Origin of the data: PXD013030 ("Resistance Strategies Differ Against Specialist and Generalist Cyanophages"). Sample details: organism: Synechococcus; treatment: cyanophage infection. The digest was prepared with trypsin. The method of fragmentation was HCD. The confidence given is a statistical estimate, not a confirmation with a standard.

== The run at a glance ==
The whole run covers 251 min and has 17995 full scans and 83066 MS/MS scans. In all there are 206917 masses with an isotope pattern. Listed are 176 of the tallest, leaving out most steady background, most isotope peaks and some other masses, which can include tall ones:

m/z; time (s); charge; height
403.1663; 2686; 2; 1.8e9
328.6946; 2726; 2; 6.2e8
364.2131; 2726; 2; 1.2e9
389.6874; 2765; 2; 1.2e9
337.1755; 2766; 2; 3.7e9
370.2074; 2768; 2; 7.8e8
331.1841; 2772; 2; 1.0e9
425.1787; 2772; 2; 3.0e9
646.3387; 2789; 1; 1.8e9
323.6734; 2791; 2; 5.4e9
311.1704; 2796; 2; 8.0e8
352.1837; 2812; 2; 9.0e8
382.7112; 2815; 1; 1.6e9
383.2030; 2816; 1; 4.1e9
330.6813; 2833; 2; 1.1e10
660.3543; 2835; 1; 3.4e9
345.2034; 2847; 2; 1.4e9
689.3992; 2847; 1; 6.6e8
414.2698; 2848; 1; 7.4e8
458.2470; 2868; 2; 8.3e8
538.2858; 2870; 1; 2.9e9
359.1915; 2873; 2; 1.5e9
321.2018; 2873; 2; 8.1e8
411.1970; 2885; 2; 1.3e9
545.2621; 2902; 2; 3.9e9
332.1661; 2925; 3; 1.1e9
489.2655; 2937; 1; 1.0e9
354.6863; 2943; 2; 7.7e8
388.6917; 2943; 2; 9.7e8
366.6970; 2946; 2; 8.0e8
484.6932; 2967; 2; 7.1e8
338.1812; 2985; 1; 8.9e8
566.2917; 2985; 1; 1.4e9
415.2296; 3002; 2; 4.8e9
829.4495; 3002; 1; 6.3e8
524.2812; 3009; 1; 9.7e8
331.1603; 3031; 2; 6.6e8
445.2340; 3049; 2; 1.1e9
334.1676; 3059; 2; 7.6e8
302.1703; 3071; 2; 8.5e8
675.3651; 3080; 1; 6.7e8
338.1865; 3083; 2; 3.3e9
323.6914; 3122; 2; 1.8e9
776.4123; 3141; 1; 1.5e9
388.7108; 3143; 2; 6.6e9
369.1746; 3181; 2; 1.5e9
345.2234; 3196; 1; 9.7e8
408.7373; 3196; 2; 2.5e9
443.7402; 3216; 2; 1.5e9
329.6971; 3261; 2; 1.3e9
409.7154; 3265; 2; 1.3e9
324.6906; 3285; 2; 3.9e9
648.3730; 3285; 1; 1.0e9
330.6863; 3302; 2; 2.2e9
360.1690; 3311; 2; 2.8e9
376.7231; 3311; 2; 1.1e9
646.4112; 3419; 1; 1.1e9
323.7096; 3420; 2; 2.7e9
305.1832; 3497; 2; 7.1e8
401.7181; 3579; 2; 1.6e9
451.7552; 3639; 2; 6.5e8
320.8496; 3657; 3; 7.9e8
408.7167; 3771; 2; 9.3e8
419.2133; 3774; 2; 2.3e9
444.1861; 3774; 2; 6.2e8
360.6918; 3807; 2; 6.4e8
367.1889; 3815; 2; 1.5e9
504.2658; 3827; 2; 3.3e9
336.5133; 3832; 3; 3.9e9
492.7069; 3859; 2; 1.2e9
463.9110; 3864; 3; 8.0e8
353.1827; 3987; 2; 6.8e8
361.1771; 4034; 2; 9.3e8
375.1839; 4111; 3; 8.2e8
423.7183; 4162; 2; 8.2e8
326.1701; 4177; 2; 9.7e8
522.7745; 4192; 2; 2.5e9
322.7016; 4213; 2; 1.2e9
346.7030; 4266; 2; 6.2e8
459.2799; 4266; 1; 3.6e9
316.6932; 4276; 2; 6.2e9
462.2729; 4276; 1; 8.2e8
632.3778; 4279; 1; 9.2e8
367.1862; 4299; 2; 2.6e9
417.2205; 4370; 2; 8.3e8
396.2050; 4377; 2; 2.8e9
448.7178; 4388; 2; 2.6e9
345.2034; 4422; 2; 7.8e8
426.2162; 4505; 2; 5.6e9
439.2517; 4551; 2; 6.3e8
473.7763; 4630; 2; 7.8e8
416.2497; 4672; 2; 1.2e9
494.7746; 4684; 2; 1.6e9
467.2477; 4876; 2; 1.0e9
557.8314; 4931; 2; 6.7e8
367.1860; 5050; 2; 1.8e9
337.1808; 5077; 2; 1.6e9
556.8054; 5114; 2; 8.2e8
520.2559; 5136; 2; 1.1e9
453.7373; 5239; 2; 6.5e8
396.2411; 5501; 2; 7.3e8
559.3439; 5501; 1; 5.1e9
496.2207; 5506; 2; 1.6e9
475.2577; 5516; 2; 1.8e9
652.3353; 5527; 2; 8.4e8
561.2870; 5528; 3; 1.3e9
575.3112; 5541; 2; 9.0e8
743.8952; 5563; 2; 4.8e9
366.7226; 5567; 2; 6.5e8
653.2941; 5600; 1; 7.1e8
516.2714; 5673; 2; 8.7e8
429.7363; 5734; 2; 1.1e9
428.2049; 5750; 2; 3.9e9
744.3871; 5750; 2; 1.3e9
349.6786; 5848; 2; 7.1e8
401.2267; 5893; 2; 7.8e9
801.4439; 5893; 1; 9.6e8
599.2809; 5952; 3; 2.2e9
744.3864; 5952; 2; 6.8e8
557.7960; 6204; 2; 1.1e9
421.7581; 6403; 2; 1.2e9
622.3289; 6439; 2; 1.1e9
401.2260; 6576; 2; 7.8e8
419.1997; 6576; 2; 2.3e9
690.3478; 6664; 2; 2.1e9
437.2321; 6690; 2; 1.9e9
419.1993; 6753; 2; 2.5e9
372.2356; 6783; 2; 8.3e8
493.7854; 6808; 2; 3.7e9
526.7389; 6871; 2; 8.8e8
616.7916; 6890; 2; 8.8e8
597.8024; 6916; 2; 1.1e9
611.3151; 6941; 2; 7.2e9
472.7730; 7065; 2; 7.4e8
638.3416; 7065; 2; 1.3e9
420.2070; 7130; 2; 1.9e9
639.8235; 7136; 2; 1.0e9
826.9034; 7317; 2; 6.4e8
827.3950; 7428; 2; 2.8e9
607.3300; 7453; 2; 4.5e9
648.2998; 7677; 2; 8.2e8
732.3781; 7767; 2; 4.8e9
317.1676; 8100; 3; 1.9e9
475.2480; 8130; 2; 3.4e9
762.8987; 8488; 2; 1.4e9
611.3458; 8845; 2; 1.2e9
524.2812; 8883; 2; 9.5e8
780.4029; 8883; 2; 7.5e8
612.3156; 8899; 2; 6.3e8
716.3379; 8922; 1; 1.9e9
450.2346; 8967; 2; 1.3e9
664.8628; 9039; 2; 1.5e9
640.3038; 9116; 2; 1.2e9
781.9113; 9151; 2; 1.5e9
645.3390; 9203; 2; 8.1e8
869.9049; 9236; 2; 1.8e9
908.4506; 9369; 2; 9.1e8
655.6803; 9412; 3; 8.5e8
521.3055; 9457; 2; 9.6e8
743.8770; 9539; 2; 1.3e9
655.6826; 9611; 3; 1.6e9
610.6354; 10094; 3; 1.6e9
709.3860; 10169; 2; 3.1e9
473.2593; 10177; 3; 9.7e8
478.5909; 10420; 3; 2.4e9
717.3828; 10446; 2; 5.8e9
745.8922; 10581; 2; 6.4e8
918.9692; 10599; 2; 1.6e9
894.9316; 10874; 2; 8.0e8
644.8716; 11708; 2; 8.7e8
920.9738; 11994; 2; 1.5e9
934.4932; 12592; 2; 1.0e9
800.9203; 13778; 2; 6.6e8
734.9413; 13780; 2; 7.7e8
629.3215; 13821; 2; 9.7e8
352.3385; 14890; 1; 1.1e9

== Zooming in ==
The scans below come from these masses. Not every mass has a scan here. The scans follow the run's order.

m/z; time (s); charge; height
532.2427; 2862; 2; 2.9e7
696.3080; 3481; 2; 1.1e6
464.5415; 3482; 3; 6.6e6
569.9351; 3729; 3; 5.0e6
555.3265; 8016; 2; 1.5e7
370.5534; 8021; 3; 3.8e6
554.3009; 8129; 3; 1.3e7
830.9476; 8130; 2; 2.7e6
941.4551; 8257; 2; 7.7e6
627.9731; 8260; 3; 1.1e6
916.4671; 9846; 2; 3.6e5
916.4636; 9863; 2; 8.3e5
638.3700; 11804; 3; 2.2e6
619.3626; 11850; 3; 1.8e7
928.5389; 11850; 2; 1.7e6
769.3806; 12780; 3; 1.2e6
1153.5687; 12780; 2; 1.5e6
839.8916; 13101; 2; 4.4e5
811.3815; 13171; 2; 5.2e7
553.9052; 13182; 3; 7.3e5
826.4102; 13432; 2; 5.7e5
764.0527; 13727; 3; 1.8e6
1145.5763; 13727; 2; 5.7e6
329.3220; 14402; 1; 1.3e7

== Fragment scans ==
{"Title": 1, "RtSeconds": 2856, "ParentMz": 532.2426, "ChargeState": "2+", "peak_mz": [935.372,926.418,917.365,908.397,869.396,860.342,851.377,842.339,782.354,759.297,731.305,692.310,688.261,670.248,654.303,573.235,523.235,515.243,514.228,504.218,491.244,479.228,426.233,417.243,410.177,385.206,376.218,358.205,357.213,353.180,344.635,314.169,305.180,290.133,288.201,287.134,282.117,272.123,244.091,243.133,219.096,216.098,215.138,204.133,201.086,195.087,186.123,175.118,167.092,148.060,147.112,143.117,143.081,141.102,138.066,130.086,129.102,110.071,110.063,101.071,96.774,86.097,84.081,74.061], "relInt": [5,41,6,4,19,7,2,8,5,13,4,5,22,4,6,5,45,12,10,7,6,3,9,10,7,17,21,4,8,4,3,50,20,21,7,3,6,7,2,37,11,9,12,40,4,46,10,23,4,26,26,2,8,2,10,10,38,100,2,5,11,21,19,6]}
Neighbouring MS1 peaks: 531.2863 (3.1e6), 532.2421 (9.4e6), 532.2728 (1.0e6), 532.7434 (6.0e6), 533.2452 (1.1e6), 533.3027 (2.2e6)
Marked peaks: 74.061 Imm-T | 84.081 Imm-K-NH3 | 101.071 Imm-Q | 110.071 Imm-H | 129.102 y(1)-H2O | 130.086 y(1)-NH3 | 147.112 y(1) | 167.092 a(2) | 186.123 y(2)-H2O | 195.087 b(2) | 204.133 y(2) | 216.098 int(SQ) | 282.117 b(3) | 305.180 y(3) | 344.635 b(6)^2 | 358.205 y(4)-H2O | 376.218 y(4) | 410.177 b(4) | 491.244 y(5) | 523.235 precursor-H2O^2 | 573.235 b(5) | 654.303 y(6) | 670.248 b(6)-H2O | 688.261 b(6) | 731.305 a(7) | 759.297 b(7) | 782.354 y(7) | 842.339 b(8)-H2O | 851.377 y(8)-H2O | 860.342 b(8) | 869.396 y(8) | 908.397 y(9)-H2O | 917.365 b(9) | 926.418 y(9)
Best candidate: HGSQYDATGK
Confidence: 99%
Could also be: nothing close

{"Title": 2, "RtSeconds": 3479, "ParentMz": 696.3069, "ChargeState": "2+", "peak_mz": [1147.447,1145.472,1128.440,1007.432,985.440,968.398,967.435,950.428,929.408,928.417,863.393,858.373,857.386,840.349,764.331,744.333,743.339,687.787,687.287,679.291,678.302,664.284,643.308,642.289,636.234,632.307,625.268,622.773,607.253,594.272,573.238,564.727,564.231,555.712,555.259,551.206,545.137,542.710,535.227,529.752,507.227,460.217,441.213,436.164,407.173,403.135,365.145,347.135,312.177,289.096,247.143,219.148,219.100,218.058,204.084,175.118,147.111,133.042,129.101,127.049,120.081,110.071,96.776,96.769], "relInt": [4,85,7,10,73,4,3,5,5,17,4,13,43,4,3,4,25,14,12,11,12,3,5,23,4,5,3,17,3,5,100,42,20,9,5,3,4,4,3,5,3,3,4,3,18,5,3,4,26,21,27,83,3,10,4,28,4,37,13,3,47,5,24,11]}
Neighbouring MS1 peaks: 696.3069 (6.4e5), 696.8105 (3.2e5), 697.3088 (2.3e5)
Marked peaks: 110.071 Imm-H | 120.081 Imm-F | 133.042 Imm-C(cam) | 175.118 y(1) | 218.058 int(C[Carbamidomethyl]G) | 219.148 a(2) | 247.143 b(2) | 289.096 int(C[Carbamidomethyl]GA) | 312.177 y(2) | 403.135 int(C[Carbamidomethyl]GAN) | 407.173 b(3) | 441.213 y(3) | 535.227 b(5) | 555.259 y(4) | 564.231 y(10)-H2O^2 | 564.727 y(10)-NH3^2 | 573.238 y(10)^2 | 622.773 y(11)^2 | 625.268 y(5)-NH3 | 642.289 y(5) | 687.787 precursor-NH3^2 | 743.339 y(6) | 840.349 y(7)-NH3 | 857.386 y(7) | 928.417 y(8) | 967.435 y(9)-H2O | 985.440 y(9) | 1128.440 y(10)-NH3 | 1145.472 y(10)
Best candidate: FVC[Carbamidomethyl]GANTSNEHR
Confidence: 99%
Could also be: nothing close

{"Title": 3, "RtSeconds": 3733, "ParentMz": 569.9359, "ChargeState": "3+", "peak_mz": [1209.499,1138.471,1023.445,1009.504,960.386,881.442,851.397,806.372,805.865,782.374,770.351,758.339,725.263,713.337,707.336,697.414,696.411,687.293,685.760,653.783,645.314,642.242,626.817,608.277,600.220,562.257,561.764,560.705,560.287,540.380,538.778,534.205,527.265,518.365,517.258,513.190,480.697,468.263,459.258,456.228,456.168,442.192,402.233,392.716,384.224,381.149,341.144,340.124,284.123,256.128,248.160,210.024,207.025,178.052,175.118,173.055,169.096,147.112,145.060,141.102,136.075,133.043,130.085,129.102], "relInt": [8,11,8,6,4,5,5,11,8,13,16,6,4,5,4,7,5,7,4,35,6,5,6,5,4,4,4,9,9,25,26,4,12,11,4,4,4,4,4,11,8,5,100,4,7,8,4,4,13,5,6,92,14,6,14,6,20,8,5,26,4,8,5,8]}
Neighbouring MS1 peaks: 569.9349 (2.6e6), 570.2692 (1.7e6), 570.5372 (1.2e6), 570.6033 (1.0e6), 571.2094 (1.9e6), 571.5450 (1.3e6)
Marked peaks: 129.102 y(1)-H2O | 130.085 y(1)-NH3 | 141.102 a(2) | 145.060 int(GS) | 147.112 y(1) | 169.096 b(2) | 173.055 int(DG) | 248.160 y(2) | 256.128 a(3) | 284.123 b(3) | 341.144 b(4) | 381.149 int(HQD) | 384.224 y(4)-H2O | 402.233 y(4) | 456.168 b(5) | 513.190 b(6) | 517.258 y(5) | 600.220 b(7) | 626.817 y(12)^2 | 645.314 y(6) | 653.783 b(13)^2 | 770.351 y(15)^2 | 782.374 y(7) | 805.865 y(16)^2 | 806.372 y(16)^2 13C | 881.442 y(8) | 1009.504 y(9)
Best candidate: PADGDGSVQVHQDPGTK
Confidence: 99%
Could also be: nothing close

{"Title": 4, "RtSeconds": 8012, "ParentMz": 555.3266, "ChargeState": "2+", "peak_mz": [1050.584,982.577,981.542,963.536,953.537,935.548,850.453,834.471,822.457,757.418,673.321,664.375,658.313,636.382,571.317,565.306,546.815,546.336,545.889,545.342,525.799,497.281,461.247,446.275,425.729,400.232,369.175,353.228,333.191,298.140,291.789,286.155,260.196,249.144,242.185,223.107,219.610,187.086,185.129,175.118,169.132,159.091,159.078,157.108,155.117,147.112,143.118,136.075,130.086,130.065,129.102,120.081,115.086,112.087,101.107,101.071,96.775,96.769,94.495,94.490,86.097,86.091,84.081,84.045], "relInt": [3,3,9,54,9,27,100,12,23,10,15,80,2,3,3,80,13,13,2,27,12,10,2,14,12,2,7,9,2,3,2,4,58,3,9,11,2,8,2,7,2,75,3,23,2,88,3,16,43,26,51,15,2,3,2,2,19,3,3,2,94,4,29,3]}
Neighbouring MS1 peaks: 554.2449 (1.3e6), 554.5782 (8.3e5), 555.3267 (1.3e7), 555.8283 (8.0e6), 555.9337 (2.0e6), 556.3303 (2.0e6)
Marked peaks: 84.081 Imm-K-NH3 | 86.097 Imm-L/I | 101.107 Imm-K | 112.087 Imm-R-NH3 | 129.102 y(1)-H2O | 130.086 y(1)-NH3 | 147.112 y(1) | 159.091 Imm-W | 242.185 y(2)-H2O | 260.196 y(2) | 286.155 int(VW) | 353.228 b(3) | 425.729 b(7)^2 | 446.275 y(3) | 545.342 y(4) | 546.815 precursor-NH3^2 | 565.306 b(5) | 636.382 a(6) | 664.375 b(6) | 757.418 y(6) | 822.457 a(7) | 850.453 b(7) | 935.548 a(8) | 953.537 y(8) | 963.536 b(8)
Best candidate: RPVPDVWLK
Confidence: 99%
Could also be: nothing close

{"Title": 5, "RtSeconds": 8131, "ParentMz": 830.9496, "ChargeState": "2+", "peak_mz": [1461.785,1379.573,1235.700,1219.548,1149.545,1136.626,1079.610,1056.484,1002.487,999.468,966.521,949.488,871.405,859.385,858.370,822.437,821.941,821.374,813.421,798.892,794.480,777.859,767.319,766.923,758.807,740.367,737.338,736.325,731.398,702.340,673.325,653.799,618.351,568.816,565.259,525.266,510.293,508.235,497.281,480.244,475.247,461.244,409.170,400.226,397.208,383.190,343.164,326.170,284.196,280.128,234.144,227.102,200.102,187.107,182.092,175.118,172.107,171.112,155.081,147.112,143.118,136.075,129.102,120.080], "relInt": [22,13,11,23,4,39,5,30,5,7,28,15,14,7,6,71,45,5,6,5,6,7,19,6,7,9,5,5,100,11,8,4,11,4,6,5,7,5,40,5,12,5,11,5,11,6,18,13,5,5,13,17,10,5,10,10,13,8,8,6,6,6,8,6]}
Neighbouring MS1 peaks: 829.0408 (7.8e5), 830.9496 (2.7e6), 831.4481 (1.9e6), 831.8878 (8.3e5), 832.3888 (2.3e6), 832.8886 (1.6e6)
Marked peaks: 129.102 y(1)-H2O | 136.075 Imm-Y | 143.118 int(GI-CO) | 147.112 y(1) | 171.112 int(GI) | 172.107 a(2) | 182.092 b(2)-H2O | 200.102 b(2) | 227.102 int(PE) | 234.144 y(2) | 280.128 b(3)-NH3 | 326.170 int(PEV) | 383.190 int(PEVG) | 397.208 y(3) | 409.170 b(4)-NH3 | 475.247 y(8)-NH3^2 | 508.235 b(5)-NH3 | 510.293 y(4) | 525.266 b(5) | 565.259 b(6)-NH3 | 568.816 y(10)^2 | 618.351 y(11)^2 | 731.398 y(13)^2 | 766.923 y(14)^2 | 794.480 y(6) | 821.941 precursor-H2O^2 | 822.437 precursor-NH3^2 | 949.488 y(8)-NH3 | 966.521 y(8) | 1079.610 y(9) | 1136.626 y(10) | 1235.700 y(11) | 1461.785 y(13)
Best candidate: QAPEVGIGDK[Carbamidomethyl]VLYSK
Confidence: 70%
Could also be: nothing close

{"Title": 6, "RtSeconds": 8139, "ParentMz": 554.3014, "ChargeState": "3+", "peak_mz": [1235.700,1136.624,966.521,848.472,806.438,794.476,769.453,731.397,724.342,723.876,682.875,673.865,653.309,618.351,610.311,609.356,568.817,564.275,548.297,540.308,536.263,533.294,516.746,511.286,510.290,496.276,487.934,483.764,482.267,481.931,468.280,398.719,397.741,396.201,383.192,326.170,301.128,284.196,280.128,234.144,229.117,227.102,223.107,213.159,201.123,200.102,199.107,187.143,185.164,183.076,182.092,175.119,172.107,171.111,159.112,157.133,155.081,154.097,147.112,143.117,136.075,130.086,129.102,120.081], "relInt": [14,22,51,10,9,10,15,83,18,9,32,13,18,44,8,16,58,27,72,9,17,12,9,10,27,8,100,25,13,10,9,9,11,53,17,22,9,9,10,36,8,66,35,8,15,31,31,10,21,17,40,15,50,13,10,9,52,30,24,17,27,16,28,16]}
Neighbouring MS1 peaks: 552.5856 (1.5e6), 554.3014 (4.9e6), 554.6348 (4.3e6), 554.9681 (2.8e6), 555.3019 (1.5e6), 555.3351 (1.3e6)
Marked peaks: 129.102 y(1)-H2O | 130.086 y(1)-NH3 | 136.075 Imm-Y | 143.117 int(GI-CO) | 147.112 y(1) | 171.111 int(GI) | 172.107 a(2) | 182.092 b(2)-H2O | 183.076 b(2)-NH3 | 185.164 int(VL-CO) | 199.107 y(3)^2 | 200.102 b(2) | 201.123 int(EV-CO) | 213.159 int(VL) | 227.102 int(PE) | 229.117 int(EV) | 234.144 y(2) | 280.128 b(3)-NH3 | 326.170 int(PEV) | 383.192 int(PEVG) | 397.741 y(6)^2 | 483.764 y(8)^2 | 487.934 y(13)^3 | 496.276 int(PEVGI) | 510.290 y(4) | 540.308 y(9)^2 | 548.297 precursor-H2O^3 | 564.275 b(6)-H2O | 568.817 y(10)^2 | 609.356 y(5) | 618.351 y(11)^2 | 673.865 y(12)-H2O^2 | 682.875 y(12)^2 | 731.397 y(13)^2 | 794.476 y(6) | 966.521 y(8) | 1136.624 y(10) | 1235.700 y(11)
Best candidate: QAPEVGIGDK[Carbamidomethyl]VLYSK
Confidence: 75%
Could also be: nothing close

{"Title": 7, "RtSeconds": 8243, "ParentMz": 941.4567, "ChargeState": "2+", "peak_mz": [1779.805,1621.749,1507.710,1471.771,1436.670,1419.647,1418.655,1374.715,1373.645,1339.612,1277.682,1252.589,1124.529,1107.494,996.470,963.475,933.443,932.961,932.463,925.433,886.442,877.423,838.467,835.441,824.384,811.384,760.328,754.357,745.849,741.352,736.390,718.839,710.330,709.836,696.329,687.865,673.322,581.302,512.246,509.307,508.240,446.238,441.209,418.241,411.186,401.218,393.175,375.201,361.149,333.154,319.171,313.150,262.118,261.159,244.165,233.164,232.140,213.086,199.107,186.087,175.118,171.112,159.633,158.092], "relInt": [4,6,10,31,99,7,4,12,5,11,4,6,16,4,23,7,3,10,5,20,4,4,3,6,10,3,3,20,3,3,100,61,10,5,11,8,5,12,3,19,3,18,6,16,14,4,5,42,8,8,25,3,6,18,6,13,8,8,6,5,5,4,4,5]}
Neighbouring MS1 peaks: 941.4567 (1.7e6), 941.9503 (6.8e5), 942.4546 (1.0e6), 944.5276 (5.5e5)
Marked peaks: 158.092 y(1)-NH3 | 175.118 y(1) | 186.087 int(NA) | 232.140 y(2) | 233.164 a(2) | 261.159 b(2) | 262.118 int(FN) | 313.150 int(PSQ) | 319.171 y(3) | 333.154 int(FNA) | 375.201 b(3) | 418.241 y(4) | 441.209 int(PSQQ) | 446.238 b(4) | 512.246 int(PSQQA) | 581.302 y(5) | 696.329 y(6) | 709.836 y(13)-H2O^2 | 710.330 y(13)-NH3^2 | 718.839 y(13)^2 | 741.352 b(7)-NH3 | 745.849 y(14)-NH3^2 | 754.357 y(14)^2 | 811.384 y(15)^2 | 824.384 y(7) | 886.442 b(8) | 925.433 y(8) | 996.470 y(9) | 1107.494 y(10)-NH3 | 1124.529 y(10) | 1252.589 y(11) | 1339.612 y(12) | 1418.655 y(13)-H2O | 1419.647 y(13)-NH3 | 1436.670 y(13) | 1507.710 y(14) | 1621.749 y(15)
Best candidate: IFNAPSQQATQDYVSGR
Confidence: 99%
Could also be: nothing close

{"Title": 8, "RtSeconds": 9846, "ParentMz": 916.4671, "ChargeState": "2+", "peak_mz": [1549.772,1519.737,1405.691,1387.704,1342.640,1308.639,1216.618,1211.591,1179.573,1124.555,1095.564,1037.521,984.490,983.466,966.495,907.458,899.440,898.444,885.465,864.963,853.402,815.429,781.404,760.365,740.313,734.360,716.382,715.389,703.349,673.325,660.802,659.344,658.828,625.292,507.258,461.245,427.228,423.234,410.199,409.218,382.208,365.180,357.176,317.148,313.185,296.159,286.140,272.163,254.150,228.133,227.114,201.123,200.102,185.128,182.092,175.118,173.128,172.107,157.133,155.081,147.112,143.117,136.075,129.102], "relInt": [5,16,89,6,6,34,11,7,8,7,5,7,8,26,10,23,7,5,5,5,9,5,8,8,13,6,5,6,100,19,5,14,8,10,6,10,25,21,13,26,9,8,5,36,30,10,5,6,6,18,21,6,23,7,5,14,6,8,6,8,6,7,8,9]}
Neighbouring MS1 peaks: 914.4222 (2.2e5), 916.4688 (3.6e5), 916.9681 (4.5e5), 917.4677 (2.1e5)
Marked peaks: 157.133 int(AL-CO) | 172.107 a(2) | 182.092 b(2)-H2O | 185.128 int(AL) | 200.102 b(2) | 227.114 y(2) | 228.133 int(LN) | 296.159 b(3)-NH3 | 313.185 b(3) | 409.218 b(4)-H2O | 410.199 b(4)-NH3 | 423.234 y(4) | 427.228 b(4) | 507.258 b(5)-NH3 | 625.292 y(6) | 703.349 y(14)^2 | 740.313 y(7) | 760.365 y(15)^2 | 853.402 y(8) | 907.458 precursor-H2O^2 | 966.495 y(9) | 1037.521 y(10) | 1124.555 y(11) | 1211.591 y(12) | 1308.639 y(13) | 1405.691 y(14) | 1519.737 y(15)
Best candidate: QALNPPSSALIDSDPVHA
Confidence: 90%
Could also be: nothing close

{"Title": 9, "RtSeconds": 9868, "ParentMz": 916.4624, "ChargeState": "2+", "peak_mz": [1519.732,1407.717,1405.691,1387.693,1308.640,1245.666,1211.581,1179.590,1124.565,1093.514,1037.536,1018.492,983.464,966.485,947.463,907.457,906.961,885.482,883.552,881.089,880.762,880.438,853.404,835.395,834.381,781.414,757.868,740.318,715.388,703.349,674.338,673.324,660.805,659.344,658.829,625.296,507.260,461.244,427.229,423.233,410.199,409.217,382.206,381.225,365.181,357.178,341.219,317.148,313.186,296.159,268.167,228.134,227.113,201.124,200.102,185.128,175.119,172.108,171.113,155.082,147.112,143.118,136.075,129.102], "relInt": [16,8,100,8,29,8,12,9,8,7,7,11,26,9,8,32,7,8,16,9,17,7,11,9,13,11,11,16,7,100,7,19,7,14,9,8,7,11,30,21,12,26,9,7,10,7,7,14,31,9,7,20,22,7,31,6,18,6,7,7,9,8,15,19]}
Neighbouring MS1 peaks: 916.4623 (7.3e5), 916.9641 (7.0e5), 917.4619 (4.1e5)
Same precursor as scan 8 and at about the same time. Recurring here: scan 8's y(7), y(8), y(9), y(12), y(13), y(14), y(14)^2 and y(15).
Marked peaks: 172.108 a(2) | 185.128 int(AL) | 200.102 b(2) | 227.113 y(2) | 228.134 int(LN) | 296.159 b(3)-NH3 | 313.186 b(3) | 409.217 b(4)-H2O | 410.199 b(4)-NH3 | 423.233 y(4) | 427.229 b(4) | 507.260 b(5)-NH3 | 625.296 y(6) | 703.349 y(14)^2 | 740.318 y(7) | 835.395 y(8)-H2O | 853.404 y(8) | 907.457 precursor-H2O^2 | 966.485 y(9) | 1211.581 y(12) | 1308.640 y(13) | 1387.693 y(14)-H2O | 1405.691 y(14) | 1519.732 y(15)
Best candidate: QALNPPSSALIDSDPVHA
Confidence: 99%
Could also be: nothing close

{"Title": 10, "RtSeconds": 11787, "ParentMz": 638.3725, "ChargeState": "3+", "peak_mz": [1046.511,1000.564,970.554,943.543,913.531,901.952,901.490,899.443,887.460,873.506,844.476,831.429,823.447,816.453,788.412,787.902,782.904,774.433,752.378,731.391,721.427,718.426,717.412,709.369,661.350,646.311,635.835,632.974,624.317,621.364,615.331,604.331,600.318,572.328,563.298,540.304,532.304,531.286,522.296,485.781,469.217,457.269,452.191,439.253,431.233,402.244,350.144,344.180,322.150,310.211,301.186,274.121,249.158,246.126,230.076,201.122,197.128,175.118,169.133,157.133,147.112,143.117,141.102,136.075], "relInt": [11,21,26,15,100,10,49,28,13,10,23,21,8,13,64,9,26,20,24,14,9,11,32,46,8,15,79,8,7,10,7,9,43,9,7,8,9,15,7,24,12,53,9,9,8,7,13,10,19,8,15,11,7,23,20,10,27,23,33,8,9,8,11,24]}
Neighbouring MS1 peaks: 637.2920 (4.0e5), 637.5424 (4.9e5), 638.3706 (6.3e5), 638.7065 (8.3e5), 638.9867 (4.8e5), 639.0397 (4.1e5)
Marked peaks: no ion series assigned
Best candidate: unassigned

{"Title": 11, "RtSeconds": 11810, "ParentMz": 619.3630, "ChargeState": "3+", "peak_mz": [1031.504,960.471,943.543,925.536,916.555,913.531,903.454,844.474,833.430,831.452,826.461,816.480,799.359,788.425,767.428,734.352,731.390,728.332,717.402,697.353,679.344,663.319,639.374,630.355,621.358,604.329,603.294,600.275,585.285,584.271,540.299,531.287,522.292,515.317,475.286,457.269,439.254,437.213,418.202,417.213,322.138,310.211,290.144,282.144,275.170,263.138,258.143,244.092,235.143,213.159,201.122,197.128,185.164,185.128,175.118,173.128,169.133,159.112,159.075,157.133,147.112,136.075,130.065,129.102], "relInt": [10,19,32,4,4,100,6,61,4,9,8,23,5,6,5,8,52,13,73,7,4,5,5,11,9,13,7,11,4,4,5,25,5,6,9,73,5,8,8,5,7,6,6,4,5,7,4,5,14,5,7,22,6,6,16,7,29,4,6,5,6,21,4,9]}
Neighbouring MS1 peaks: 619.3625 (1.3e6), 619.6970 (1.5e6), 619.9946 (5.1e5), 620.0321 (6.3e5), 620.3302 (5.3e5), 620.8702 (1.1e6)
Marked peaks: 129.102 y(1)-H2O | 147.112 y(1) | 169.133 int(VP-CO) | 173.128 int(IS-CO) | 185.164 int(LV-CO) | 197.128 int(VP) | 201.122 int(IS) | 213.159 int(LV) | 258.143 y(2)-NH3 | 275.170 y(2) | 310.211 int(LVP) | 439.254 int(PVLE) | 457.269 y(8)^2 | 475.286 y(4) | 515.317 b(5) | 540.299 int(PVLET) | 604.329 y(5) | 731.390 b(7) | 816.480 y(7) | 826.461 b(8)-H2O | 844.474 b(8) | 913.531 y(8) | 925.536 b(9)-H2O | 943.543 b(9)
Best candidate: KISSVTDLVPVLETVQK
Confidence: 99%
Could also be: nothing close

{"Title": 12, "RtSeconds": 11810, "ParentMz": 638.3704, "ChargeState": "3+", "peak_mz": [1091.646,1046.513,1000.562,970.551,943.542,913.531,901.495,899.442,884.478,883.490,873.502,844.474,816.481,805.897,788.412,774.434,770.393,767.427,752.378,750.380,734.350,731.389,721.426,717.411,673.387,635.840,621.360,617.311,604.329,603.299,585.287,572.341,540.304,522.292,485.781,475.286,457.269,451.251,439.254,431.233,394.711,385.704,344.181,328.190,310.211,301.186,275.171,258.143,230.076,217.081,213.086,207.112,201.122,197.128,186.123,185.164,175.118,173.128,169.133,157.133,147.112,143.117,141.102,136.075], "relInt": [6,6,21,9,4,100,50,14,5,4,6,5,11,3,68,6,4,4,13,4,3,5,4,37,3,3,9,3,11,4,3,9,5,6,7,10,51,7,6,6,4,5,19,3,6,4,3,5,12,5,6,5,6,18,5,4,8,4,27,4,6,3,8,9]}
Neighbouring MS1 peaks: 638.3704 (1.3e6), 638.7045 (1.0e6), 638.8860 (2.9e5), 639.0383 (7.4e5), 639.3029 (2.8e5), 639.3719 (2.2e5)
Compared with scan 11, this peptide measures about 57.02 Da heavier. Shared peaks include scan 11's y(1), y(2), y(4), y(5), y(7), y(8) and y(8)^2. Moved by the same mass: scan 11's b(5) to 572.341, b(7) to 788.412, b(8) to 901.495, b(9) to 1000.562.
Marked peaks: 141.102 b(2)-H2O^2 | 147.112 y(1) | 169.133 int(VP-CO) | 173.128 int(IS-CO) | 197.128 int(VP) | 201.122 int(IS) | 217.081 int(TD) | 258.143 y(2)-NH3 | 275.171 y(2) | 310.211 int(LVP) | 328.190 b(6)-H2O^2 | 344.181 int(LET) | 385.704 b(7)-H2O^2 | 394.711 b(7)^2 | 439.254 int(PVLE) | 451.251 b(8)^2 | 457.269 y(8)^2 | 475.286 y(4) | 540.304 b(10)-H2O^2 | 572.341 b(5) | 604.329 y(5) | 673.387 b(6) | 717.411 y(6) | 788.412 b(7) | 816.481 y(7) | 873.502 a(8) | 883.490 b(8)-H2O | 901.495 b(8) | 913.531 y(8) | 1000.562 b(9)
Best candidate: K[Carbamidomethyl]ISSVTDLVPVLETVQK
Confidence: 70%
Could also be: [Carbamidomethyl]-KISSVTDLVPVLETVQK (15%)
The peaks do not settle the modification site.

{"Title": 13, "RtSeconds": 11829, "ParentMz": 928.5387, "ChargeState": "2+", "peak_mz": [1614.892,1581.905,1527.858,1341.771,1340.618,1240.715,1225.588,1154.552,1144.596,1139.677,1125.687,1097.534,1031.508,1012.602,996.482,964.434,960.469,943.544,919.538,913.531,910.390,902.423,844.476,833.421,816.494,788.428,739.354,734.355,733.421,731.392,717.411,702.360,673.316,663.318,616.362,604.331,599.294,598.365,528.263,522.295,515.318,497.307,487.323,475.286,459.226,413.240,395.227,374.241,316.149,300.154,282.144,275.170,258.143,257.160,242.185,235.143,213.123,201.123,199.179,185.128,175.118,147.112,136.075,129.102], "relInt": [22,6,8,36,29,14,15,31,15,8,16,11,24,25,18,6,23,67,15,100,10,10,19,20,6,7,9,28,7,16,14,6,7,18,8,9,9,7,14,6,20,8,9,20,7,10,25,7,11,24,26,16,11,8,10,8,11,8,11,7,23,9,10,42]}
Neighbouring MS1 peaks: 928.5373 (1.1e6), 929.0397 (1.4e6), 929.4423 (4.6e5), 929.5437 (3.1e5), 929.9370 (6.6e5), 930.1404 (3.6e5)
Same neutral mass as scan 11, in a different charge state and at about the same time. The peaks in common include scan 11's b(7), b(8), b(9), y(1), y(2), y(4), y(5) and y(8).
Marked peaks: 129.102 y(1)-H2O | 147.112 y(1) | 201.123 int(IS) | 242.185 b(2) | 257.160 y(2)-H2O | 258.143 y(2)-NH3 | 275.170 y(2) | 316.149 int(VTD) | 374.241 y(3) | 475.286 y(4) | 487.323 a(5) | 497.307 b(5)-H2O | 515.318 b(5) | 604.331 y(5) | 616.362 b(6) | 717.411 y(6) | 731.392 b(7) | 844.476 b(8) | 913.531 y(8) | 919.538 precursor-H2O^2 | 943.544 b(9) | 1012.602 y(9) | 1125.687 y(10) | 1139.677 b(11) | 1240.715 y(11) | 1341.771 y(12) | 1527.858 y(14) | 1581.905 b(15) | 1614.892 y(15)
Best candidate: KISSVTDLVPVLETVQK
Confidence: 99%
Could also be: nothing close

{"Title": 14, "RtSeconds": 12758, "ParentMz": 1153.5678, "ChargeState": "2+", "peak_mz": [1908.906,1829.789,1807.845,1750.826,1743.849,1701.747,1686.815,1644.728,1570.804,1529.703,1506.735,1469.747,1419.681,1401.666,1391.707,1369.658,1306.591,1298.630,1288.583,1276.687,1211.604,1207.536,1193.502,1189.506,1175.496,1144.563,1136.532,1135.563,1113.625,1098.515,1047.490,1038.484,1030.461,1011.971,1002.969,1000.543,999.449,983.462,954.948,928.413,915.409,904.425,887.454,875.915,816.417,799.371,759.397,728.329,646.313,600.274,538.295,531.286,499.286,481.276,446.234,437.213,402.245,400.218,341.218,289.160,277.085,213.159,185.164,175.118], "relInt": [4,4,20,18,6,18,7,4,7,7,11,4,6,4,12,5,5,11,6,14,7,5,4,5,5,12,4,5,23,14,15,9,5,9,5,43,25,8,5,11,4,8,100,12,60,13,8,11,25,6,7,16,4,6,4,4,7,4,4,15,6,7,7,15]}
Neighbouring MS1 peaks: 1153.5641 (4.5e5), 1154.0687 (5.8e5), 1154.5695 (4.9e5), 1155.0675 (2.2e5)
Marked peaks: 175.118 y(1) | 185.164 a(2) | 213.159 b(2) | 289.160 y(2) | 341.218 b(4) | 402.245 y(3) | 481.276 b(6)-H2O | 499.286 b(6) | 531.286 y(4) | 538.295 b(7)-H2O | 646.313 y(5) | 759.397 y(6) | 816.417 y(7) | 875.915 y(15)^2 | 887.454 y(8) | 904.425 y(16)^2 | 954.948 y(17)^2 | 983.462 y(18)^2 | 1000.543 y(9) | 1002.969 y(19)-H2O^2 | 1011.971 y(19)^2 | 1038.484 y(20)-H2O^2 | 1047.490 y(20)^2 | 1113.625 y(10) | 1144.563 precursor-H2O^2 | 1175.496 b(12)-H2O | 1193.502 b(12) | 1276.687 y(11) | 1288.583 b(13)-H2O | 1306.591 b(13) | 1391.707 y(12) | 1401.666 b(14)-H2O | 1419.681 b(14) | 1506.735 y(13) | 1743.849 y(16)-CH4SO | 1750.826 y(15) | 1807.845 y(16) | 1908.906 y(17)
Best candidate: LVAGGTGPM[Oxidation]DDYLIAGLDEINR
Confidence: 95%
Could also be: LVAGGTGP[Oxidation]MDDYLIAGLDEINR (5%)
The peaks do not settle the modification site.

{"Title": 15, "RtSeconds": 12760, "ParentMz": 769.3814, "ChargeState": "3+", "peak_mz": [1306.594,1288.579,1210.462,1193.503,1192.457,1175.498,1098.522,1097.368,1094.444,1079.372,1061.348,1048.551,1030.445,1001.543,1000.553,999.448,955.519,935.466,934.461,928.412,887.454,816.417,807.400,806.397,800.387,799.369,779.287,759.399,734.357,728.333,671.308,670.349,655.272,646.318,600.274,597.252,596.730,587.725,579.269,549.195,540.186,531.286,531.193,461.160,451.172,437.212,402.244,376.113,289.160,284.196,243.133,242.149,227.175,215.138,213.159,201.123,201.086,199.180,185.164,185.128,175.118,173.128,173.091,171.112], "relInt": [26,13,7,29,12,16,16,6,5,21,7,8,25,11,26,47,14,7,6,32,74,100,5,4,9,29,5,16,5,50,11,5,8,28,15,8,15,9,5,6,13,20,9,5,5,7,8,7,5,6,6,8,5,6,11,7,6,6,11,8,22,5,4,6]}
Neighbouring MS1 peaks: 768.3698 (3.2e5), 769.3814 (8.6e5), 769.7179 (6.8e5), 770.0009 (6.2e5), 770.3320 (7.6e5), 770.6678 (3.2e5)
Same neutral mass as scan 14, at another charge and at about the same time. Shared peaks include that scan's y(1), y(2), y(3), y(4), y(5), y(6), y(7) and y(8).
Marked peaks: 171.112 int(VA) | 175.118 y(1) | 185.128 int(IA) | 185.164 a(2) | 199.180 int(LI-CO) | 213.159 b(2) | 215.138 int(EI-CO) | 227.175 int(LI) | 242.149 int(IAG) | 243.133 int(EI) | 284.196 b(3) | 289.160 y(2) | 402.244 y(3) | 531.286 y(4) | 646.318 y(5) | 759.399 y(6) | 800.387 b(9) | 816.417 y(7) | 887.454 y(8) | 1030.445 b(11) | 1175.498 b(12)-H2O | 1193.503 b(12) | 1288.579 b(13)-H2O | 1306.594 b(13)
Best candidate: LVAGGTGPM[Oxidation]DDYLIAGLDEINR
Confidence: 90%
Could also be: LVAGGTGP[Oxidation]MDDYLIAGLDEINR (5%)
The peaks do not settle the modification site.

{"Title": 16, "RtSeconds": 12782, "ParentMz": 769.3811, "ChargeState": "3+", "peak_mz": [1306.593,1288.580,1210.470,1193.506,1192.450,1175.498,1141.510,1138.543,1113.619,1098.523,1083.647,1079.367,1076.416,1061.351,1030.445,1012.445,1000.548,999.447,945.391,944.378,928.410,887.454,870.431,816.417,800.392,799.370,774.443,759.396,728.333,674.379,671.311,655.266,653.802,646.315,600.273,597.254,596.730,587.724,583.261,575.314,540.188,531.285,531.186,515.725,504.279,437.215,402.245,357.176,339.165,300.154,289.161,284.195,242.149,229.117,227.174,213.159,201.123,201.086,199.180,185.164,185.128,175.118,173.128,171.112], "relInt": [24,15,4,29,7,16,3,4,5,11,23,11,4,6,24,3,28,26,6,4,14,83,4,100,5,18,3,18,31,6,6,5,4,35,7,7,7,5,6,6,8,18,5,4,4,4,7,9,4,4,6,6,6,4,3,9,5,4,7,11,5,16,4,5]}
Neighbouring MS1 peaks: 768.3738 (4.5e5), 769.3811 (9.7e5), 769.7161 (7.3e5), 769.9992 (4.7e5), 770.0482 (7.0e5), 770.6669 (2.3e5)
Same neutral mass as scan 14, in a different charge state and at about the same time. Recurring here: scan 14's y(2), y(3), y(4), y(5), y(6), y(7), y(8) and y(10).
Marked peaks: 171.112 int(VA) | 175.118 y(1) | 185.128 int(IA) | 185.164 a(2) | 199.180 int(LI-CO) | 201.123 int(LD-CO) | 213.159 b(2) | 227.174 int(LI) | 229.117 int(LD) | 242.149 int(IAG) | 284.195 b(3) | 289.161 y(2) | 339.165 int(EIN-H2O) | 357.176 int(EIN) | 402.245 y(3) | 531.285 y(4) | 646.315 y(5) | 759.396 y(6) | 800.392 b(9) | 816.417 y(7) | 870.431 y(8)-NH3 | 887.454 y(8) | 1012.445 b(11)-H2O | 1030.445 b(11) | 1113.619 y(10) | 1175.498 b(12)-H2O | 1193.506 b(12) | 1288.580 b(13)-H2O | 1306.593 b(13)
Best candidate: LVAGGTGPM[Oxidation]DDYLIAGLDEINR
Confidence: 95%
Could also be: LVAGGTGP[Oxidation]MDDYLIAGLDEINR (5%)
The peaks do not settle the modification site.

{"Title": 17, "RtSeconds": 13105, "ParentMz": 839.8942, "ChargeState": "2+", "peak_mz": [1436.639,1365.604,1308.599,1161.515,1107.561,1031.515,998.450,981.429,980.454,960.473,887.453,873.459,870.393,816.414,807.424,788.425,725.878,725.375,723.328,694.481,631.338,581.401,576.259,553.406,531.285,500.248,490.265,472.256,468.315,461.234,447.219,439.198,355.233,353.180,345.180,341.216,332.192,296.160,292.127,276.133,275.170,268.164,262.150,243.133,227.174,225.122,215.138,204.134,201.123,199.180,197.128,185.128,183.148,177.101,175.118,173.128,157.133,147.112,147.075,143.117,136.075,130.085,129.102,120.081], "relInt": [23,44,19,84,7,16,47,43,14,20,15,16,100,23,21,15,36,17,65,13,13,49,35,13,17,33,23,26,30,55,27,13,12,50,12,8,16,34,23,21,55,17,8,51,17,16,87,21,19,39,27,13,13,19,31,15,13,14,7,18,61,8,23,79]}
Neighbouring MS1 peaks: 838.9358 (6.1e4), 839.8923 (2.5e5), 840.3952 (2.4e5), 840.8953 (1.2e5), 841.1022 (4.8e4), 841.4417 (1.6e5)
Marked peaks: 120.081 Imm-F | 129.102 y(1)-H2O | 130.085 y(1)-NH3 | 136.075 Imm-Y | 147.112 y(1) | 157.133 int(LA-CO) | 185.128 int(LA) | 201.123 y(2)-NH3 | 215.138 a(2) | 225.122 b(2)-H2O | 243.133 b(2) | 276.133 int(QF) | 292.127 int(YQ) | 296.160 b(3)-H2O | 353.180 b(4)-H2O | 439.198 int(FYQ) | 461.234 y(4) | 500.248 b(5)-H2O | 576.259 y(5) | 723.328 y(6) | 870.393 y(7) | 981.429 y(8)-NH3 | 998.450 y(8) | 1161.515 y(9) | 1365.604 y(11) | 1436.639 y(12)
Best candidate: ELAGFYQFFDGE[Carbamidomethyl]AK
Confidence: 50%
Could also be: nothing close

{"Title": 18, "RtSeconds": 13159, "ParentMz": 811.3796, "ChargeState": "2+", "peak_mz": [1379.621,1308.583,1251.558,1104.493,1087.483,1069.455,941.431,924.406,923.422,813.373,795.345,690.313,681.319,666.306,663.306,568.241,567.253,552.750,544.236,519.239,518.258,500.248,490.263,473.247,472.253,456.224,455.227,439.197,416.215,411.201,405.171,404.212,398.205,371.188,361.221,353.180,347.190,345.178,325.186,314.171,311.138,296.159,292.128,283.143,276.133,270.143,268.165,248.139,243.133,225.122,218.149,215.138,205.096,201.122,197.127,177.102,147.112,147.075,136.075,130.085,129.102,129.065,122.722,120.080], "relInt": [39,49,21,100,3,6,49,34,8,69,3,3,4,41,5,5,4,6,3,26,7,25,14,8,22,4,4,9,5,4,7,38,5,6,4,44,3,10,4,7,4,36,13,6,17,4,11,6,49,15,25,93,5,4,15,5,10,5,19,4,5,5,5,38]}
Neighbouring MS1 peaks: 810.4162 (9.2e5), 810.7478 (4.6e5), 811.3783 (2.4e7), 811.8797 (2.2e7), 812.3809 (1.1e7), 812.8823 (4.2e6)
Marked peaks: 120.080 Imm-F | 129.065 int(AG) | 129.102 y(1)-H2O | 130.085 y(1)-NH3 | 136.075 Imm-Y | 147.112 y(1) | 177.102 int(GF-CO) | 201.122 y(2)-NH3 | 205.096 int(GF) | 215.138 a(2) | 218.149 y(2) | 225.122 b(2)-H2O | 243.133 b(2) | 248.139 int(QF-CO) | 276.133 int(QF) | 283.143 int(FY-CO) | 292.128 int(YQ) | 296.159 b(3)-H2O | 311.138 int(FY) | 314.171 b(3) | 347.190 y(3) | 353.180 b(4)-H2O | 371.188 b(4) | 404.212 y(4) | 439.197 int(FYQ) | 490.263 a(5) | 500.248 b(5)-H2O | 518.258 b(5) | 519.239 y(5) | 544.236 y(9)-NH3^2 | 552.750 y(9)^2 | 663.306 b(6)-H2O | 666.306 y(6) | 681.319 b(6) | 690.313 y(12)^2 | 813.373 y(7) | 923.422 y(8)-H2O | 924.406 y(8)-NH3 | 941.431 y(8) | 1104.493 y(9) | 1251.558 y(10) | 1308.583 y(11) | 1379.621 y(12)
Best candidate: ELAGFYQFFDGEAK
Confidence: 99%
Could also be: nothing close

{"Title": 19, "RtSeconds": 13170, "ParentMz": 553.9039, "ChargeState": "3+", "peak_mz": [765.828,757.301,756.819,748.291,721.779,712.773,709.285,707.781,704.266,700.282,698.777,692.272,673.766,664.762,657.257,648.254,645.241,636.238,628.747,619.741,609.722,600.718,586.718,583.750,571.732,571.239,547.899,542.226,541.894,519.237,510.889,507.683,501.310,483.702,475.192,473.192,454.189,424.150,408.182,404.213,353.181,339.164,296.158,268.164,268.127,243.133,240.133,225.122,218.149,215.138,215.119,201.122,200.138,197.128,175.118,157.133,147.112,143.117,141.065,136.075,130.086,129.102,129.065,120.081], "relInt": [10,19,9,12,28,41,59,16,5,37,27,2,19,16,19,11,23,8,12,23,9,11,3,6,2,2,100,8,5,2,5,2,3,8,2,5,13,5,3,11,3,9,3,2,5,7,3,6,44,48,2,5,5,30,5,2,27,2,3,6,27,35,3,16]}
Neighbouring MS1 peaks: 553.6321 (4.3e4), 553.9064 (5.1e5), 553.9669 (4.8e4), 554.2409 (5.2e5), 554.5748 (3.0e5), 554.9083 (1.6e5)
Compared with scan 18, the neutral mass is about 37.95 Da heavier. Recurring here: scan 18's b(2), y(1), y(2) and y(4). Moved by the same mass, divided by the ion's charge: that scan's y(9)^2 to 571.732, y(12)^2 to 709.285.
Marked peaks: 120.081 Imm-F | 129.065 int(AG) | 129.102 y(1)-H2O | 130.086 y(1)-NH3 | 136.075 Imm-Y | 147.112 y(1) | 200.138 y(2)-H2O | 201.122 y(2)-NH3 | 215.138 a(2) | 218.149 y(2) | 225.122 b(2)-H2O | 243.133 b(2) | 296.158 b(3)-H2O | 353.181 b(4)-H2O | 404.213 y(4) | 473.192 y(12)^3 | 510.889 y(13)^3 | 547.899 precursor-H2O^3 | 571.732 y(9)^2 | 664.762 y(11)-H2O^2 | 673.766 y(11)^2 | 700.282 y(12)-H2O^2 | 709.285 y(12)^2 | 756.819 y(13)-H2O^2 | 765.828 y(13)^2
Best candidate: ELAGFYQFFDGEAK with a calcium ion in place of two protons (+37.947 Da) (unlocalised)
Confidence: 90%
Could also be: nothing close

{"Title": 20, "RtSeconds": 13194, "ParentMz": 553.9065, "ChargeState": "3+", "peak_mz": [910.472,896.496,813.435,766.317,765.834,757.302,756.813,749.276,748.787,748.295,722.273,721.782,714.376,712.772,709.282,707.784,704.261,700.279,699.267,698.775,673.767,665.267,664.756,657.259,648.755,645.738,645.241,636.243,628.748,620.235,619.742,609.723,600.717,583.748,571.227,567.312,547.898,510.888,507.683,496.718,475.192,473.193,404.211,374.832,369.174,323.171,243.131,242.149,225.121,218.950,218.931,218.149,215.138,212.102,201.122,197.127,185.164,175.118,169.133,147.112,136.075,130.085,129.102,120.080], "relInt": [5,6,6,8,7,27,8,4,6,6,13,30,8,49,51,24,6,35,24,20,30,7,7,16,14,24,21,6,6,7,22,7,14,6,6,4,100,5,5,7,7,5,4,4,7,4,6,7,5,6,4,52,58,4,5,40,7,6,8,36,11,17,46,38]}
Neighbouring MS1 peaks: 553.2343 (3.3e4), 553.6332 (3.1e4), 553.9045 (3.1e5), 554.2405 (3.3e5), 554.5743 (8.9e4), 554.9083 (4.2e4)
Compared with scan 18, the neutral mass is about 37.95 Da heavier. The peaks in common include scan 18's b(2), y(1), y(2) and y(4). Moved by the same mass, divided by the ion's charge: that scan's y(6) to 704.261, y(12)^2 to 709.282.
Marked peaks: 120.080 Imm-F | 129.102 y(1)-H2O | 130.085 y(1)-NH3 | 136.075 Imm-Y | 147.112 y(1) | 201.122 y(2)-NH3 | 215.138 a(2) | 218.149 y(2) | 225.121 b(2)-H2O | 242.149 int(LAG) | 243.131 b(2) | 404.211 y(4) | 473.193 y(12)^3 | 510.888 y(13)^3 | 547.898 precursor-H2O^3 | 664.756 y(11)-H2O^2 | 665.267 y(11)-NH3^2 | 673.767 y(11)^2 | 700.279 y(12)-H2O^2 | 704.261 y(6) | 709.282 y(12)^2 | 756.813 y(13)-H2O^2 | 765.834 y(13)^2
Best candidate: ELAGFYQFFDGEAK, carrying a potassium ion in place of a proton (+37.956 Da) at an undetermined site
Confidence: 90%
Could also be: nothing close

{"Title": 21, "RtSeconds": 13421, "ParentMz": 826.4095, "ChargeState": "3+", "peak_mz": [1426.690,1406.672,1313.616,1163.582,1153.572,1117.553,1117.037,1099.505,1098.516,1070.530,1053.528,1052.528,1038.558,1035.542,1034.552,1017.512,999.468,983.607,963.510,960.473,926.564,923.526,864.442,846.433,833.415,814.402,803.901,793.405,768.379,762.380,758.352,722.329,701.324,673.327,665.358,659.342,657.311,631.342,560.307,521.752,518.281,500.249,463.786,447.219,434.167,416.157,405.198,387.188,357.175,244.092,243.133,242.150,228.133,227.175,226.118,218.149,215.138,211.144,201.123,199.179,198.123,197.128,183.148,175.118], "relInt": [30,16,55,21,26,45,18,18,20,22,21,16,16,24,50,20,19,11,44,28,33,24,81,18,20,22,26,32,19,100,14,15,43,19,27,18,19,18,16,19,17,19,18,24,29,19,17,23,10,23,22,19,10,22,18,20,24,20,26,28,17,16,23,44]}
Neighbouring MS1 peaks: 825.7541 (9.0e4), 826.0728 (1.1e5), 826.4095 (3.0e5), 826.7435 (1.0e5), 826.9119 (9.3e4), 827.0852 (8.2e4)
Marked peaks: 242.150 int(AVA) | 387.188 y(3)-H2O | 405.198 y(3) | 416.157 b(5)-H2O | 434.167 b(5) | 518.281 y(4) | 665.358 y(5) | 673.327 a(8) | 701.324 b(8) | 793.405 y(6) | 814.402 b(9) | 846.433 y(7)-H2O | 864.442 y(7) | 963.510 y(8) | 999.468 b(11) | 1017.512 y(9)-NH3 | 1034.552 y(9) | 1052.528 b(12)-H2O | 1053.528 b(12)-H2O 13C | 1070.530 b(12) | 1163.582 y(10) | 1313.616 b(14) | 1406.672 y(12)
Best candidate: AGGTM[Oxidation]PAVLNAANEEAVAQFLEEK at M+1
Confidence: 99%
Could also be: nothing close

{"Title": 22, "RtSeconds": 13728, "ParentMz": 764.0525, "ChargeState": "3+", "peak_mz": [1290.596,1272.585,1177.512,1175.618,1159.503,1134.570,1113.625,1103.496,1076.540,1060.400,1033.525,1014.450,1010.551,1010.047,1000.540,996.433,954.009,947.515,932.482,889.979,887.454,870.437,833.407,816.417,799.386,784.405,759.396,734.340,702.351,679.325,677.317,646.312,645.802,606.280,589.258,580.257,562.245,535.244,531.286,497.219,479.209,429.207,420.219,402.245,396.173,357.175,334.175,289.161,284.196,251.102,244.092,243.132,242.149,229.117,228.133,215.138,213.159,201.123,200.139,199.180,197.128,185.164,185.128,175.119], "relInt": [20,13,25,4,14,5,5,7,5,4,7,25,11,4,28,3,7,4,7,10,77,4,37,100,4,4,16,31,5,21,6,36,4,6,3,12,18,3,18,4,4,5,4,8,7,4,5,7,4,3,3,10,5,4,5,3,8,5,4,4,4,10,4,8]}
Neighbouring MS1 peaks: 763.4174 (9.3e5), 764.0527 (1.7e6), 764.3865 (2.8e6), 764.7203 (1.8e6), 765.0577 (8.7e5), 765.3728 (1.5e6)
Relative to scan 14, the neutral mass is about 15.99 Da lighter. Recurring here: scan 14's y(3), y(4), y(5), y(6), y(7), y(8), y(9) and y(10). Shifted by that mass: scan 14's b(12) to 1177.512, b(13) to 1290.596.
Marked peaks: 175.119 y(1) | 185.128 int(IA) | 185.164 a(2) | 200.139 int(IN-CO) | 201.123 int(LD-CO) | 213.159 b(2) | 215.138 int(EI-CO) | 228.133 int(IN) | 229.117 int(LD) | 242.149 int(IAG) | 243.132 int(EI) | 284.196 b(3) | 289.161 y(2) | 357.175 int(EIN) | 402.245 y(3) | 531.286 y(4) | 646.312 y(5) | 759.396 y(6) | 784.405 b(9) | 799.386 y(7)-NH3 | 816.417 y(7) | 887.454 y(8) | 996.433 b(11)-H2O | 1000.540 y(9) | 1014.450 b(11) | 1113.625 y(10) | 1159.503 b(12)-H2O | 1177.512 b(12) | 1272.585 b(13)-H2O | 1290.596 b(13)
Best candidate: LVAGGTGPMDDYLIAGLDEINR
Confidence: 99%
Could also be: nothing close

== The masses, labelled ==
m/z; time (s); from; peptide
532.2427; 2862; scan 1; HGSQYDATGK
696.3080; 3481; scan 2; FVC[Carbamidomethyl]GANTSNEHR
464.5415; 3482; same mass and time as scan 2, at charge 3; FVC[Carbamidomethyl]GANTSNEHR
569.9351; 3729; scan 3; PADGDGSVQVHQDPGTK
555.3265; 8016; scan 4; RPVPDVWLK
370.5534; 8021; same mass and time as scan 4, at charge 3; RPVPDVWLK
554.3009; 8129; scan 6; QAPEVGIGDK[Carbamidomethyl]VLYSK (uncertain)
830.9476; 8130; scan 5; QAPEVGIGDK[Carbamidomethyl]VLYSK (uncertain)
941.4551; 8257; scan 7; IFNAPSQQATQDYVSGR
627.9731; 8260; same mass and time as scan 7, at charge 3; IFNAPSQQATQDYVSGR
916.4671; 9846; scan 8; QALNPPSSALIDSDPVHA
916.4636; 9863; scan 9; QALNPPSSALIDSDPVHA
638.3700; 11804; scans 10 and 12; K[Carbamidomethyl]ISSVTDLVPVLETVQK (site uncertain)
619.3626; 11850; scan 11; KISSVTDLVPVLETVQK
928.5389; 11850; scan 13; KISSVTDLVPVLETVQK
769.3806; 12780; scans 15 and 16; LVAGGTGPM[Oxidation]DDYLIAGLDEINR (site uncertain)
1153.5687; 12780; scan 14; LVAGGTGPM[Oxidation]DDYLIAGLDEINR (site uncertain)
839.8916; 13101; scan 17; ELAGFYQFFDGE[Carbamidomethyl]AK (only a guess)
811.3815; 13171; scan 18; ELAGFYQFFDGEAK
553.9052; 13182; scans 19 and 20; ELAGFYQFFDGEAK with a calcium ion in place of two protons (+37.947 Da); the site is not settled
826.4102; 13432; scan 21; AGGTM[Oxidation]PAVLNAANEEAVAQFLEEK at M+1
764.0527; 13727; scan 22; LVAGGTGPMDDYLIAGLDEINR
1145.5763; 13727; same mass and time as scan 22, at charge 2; LVAGGTGPMDDYLIAGLDEINR
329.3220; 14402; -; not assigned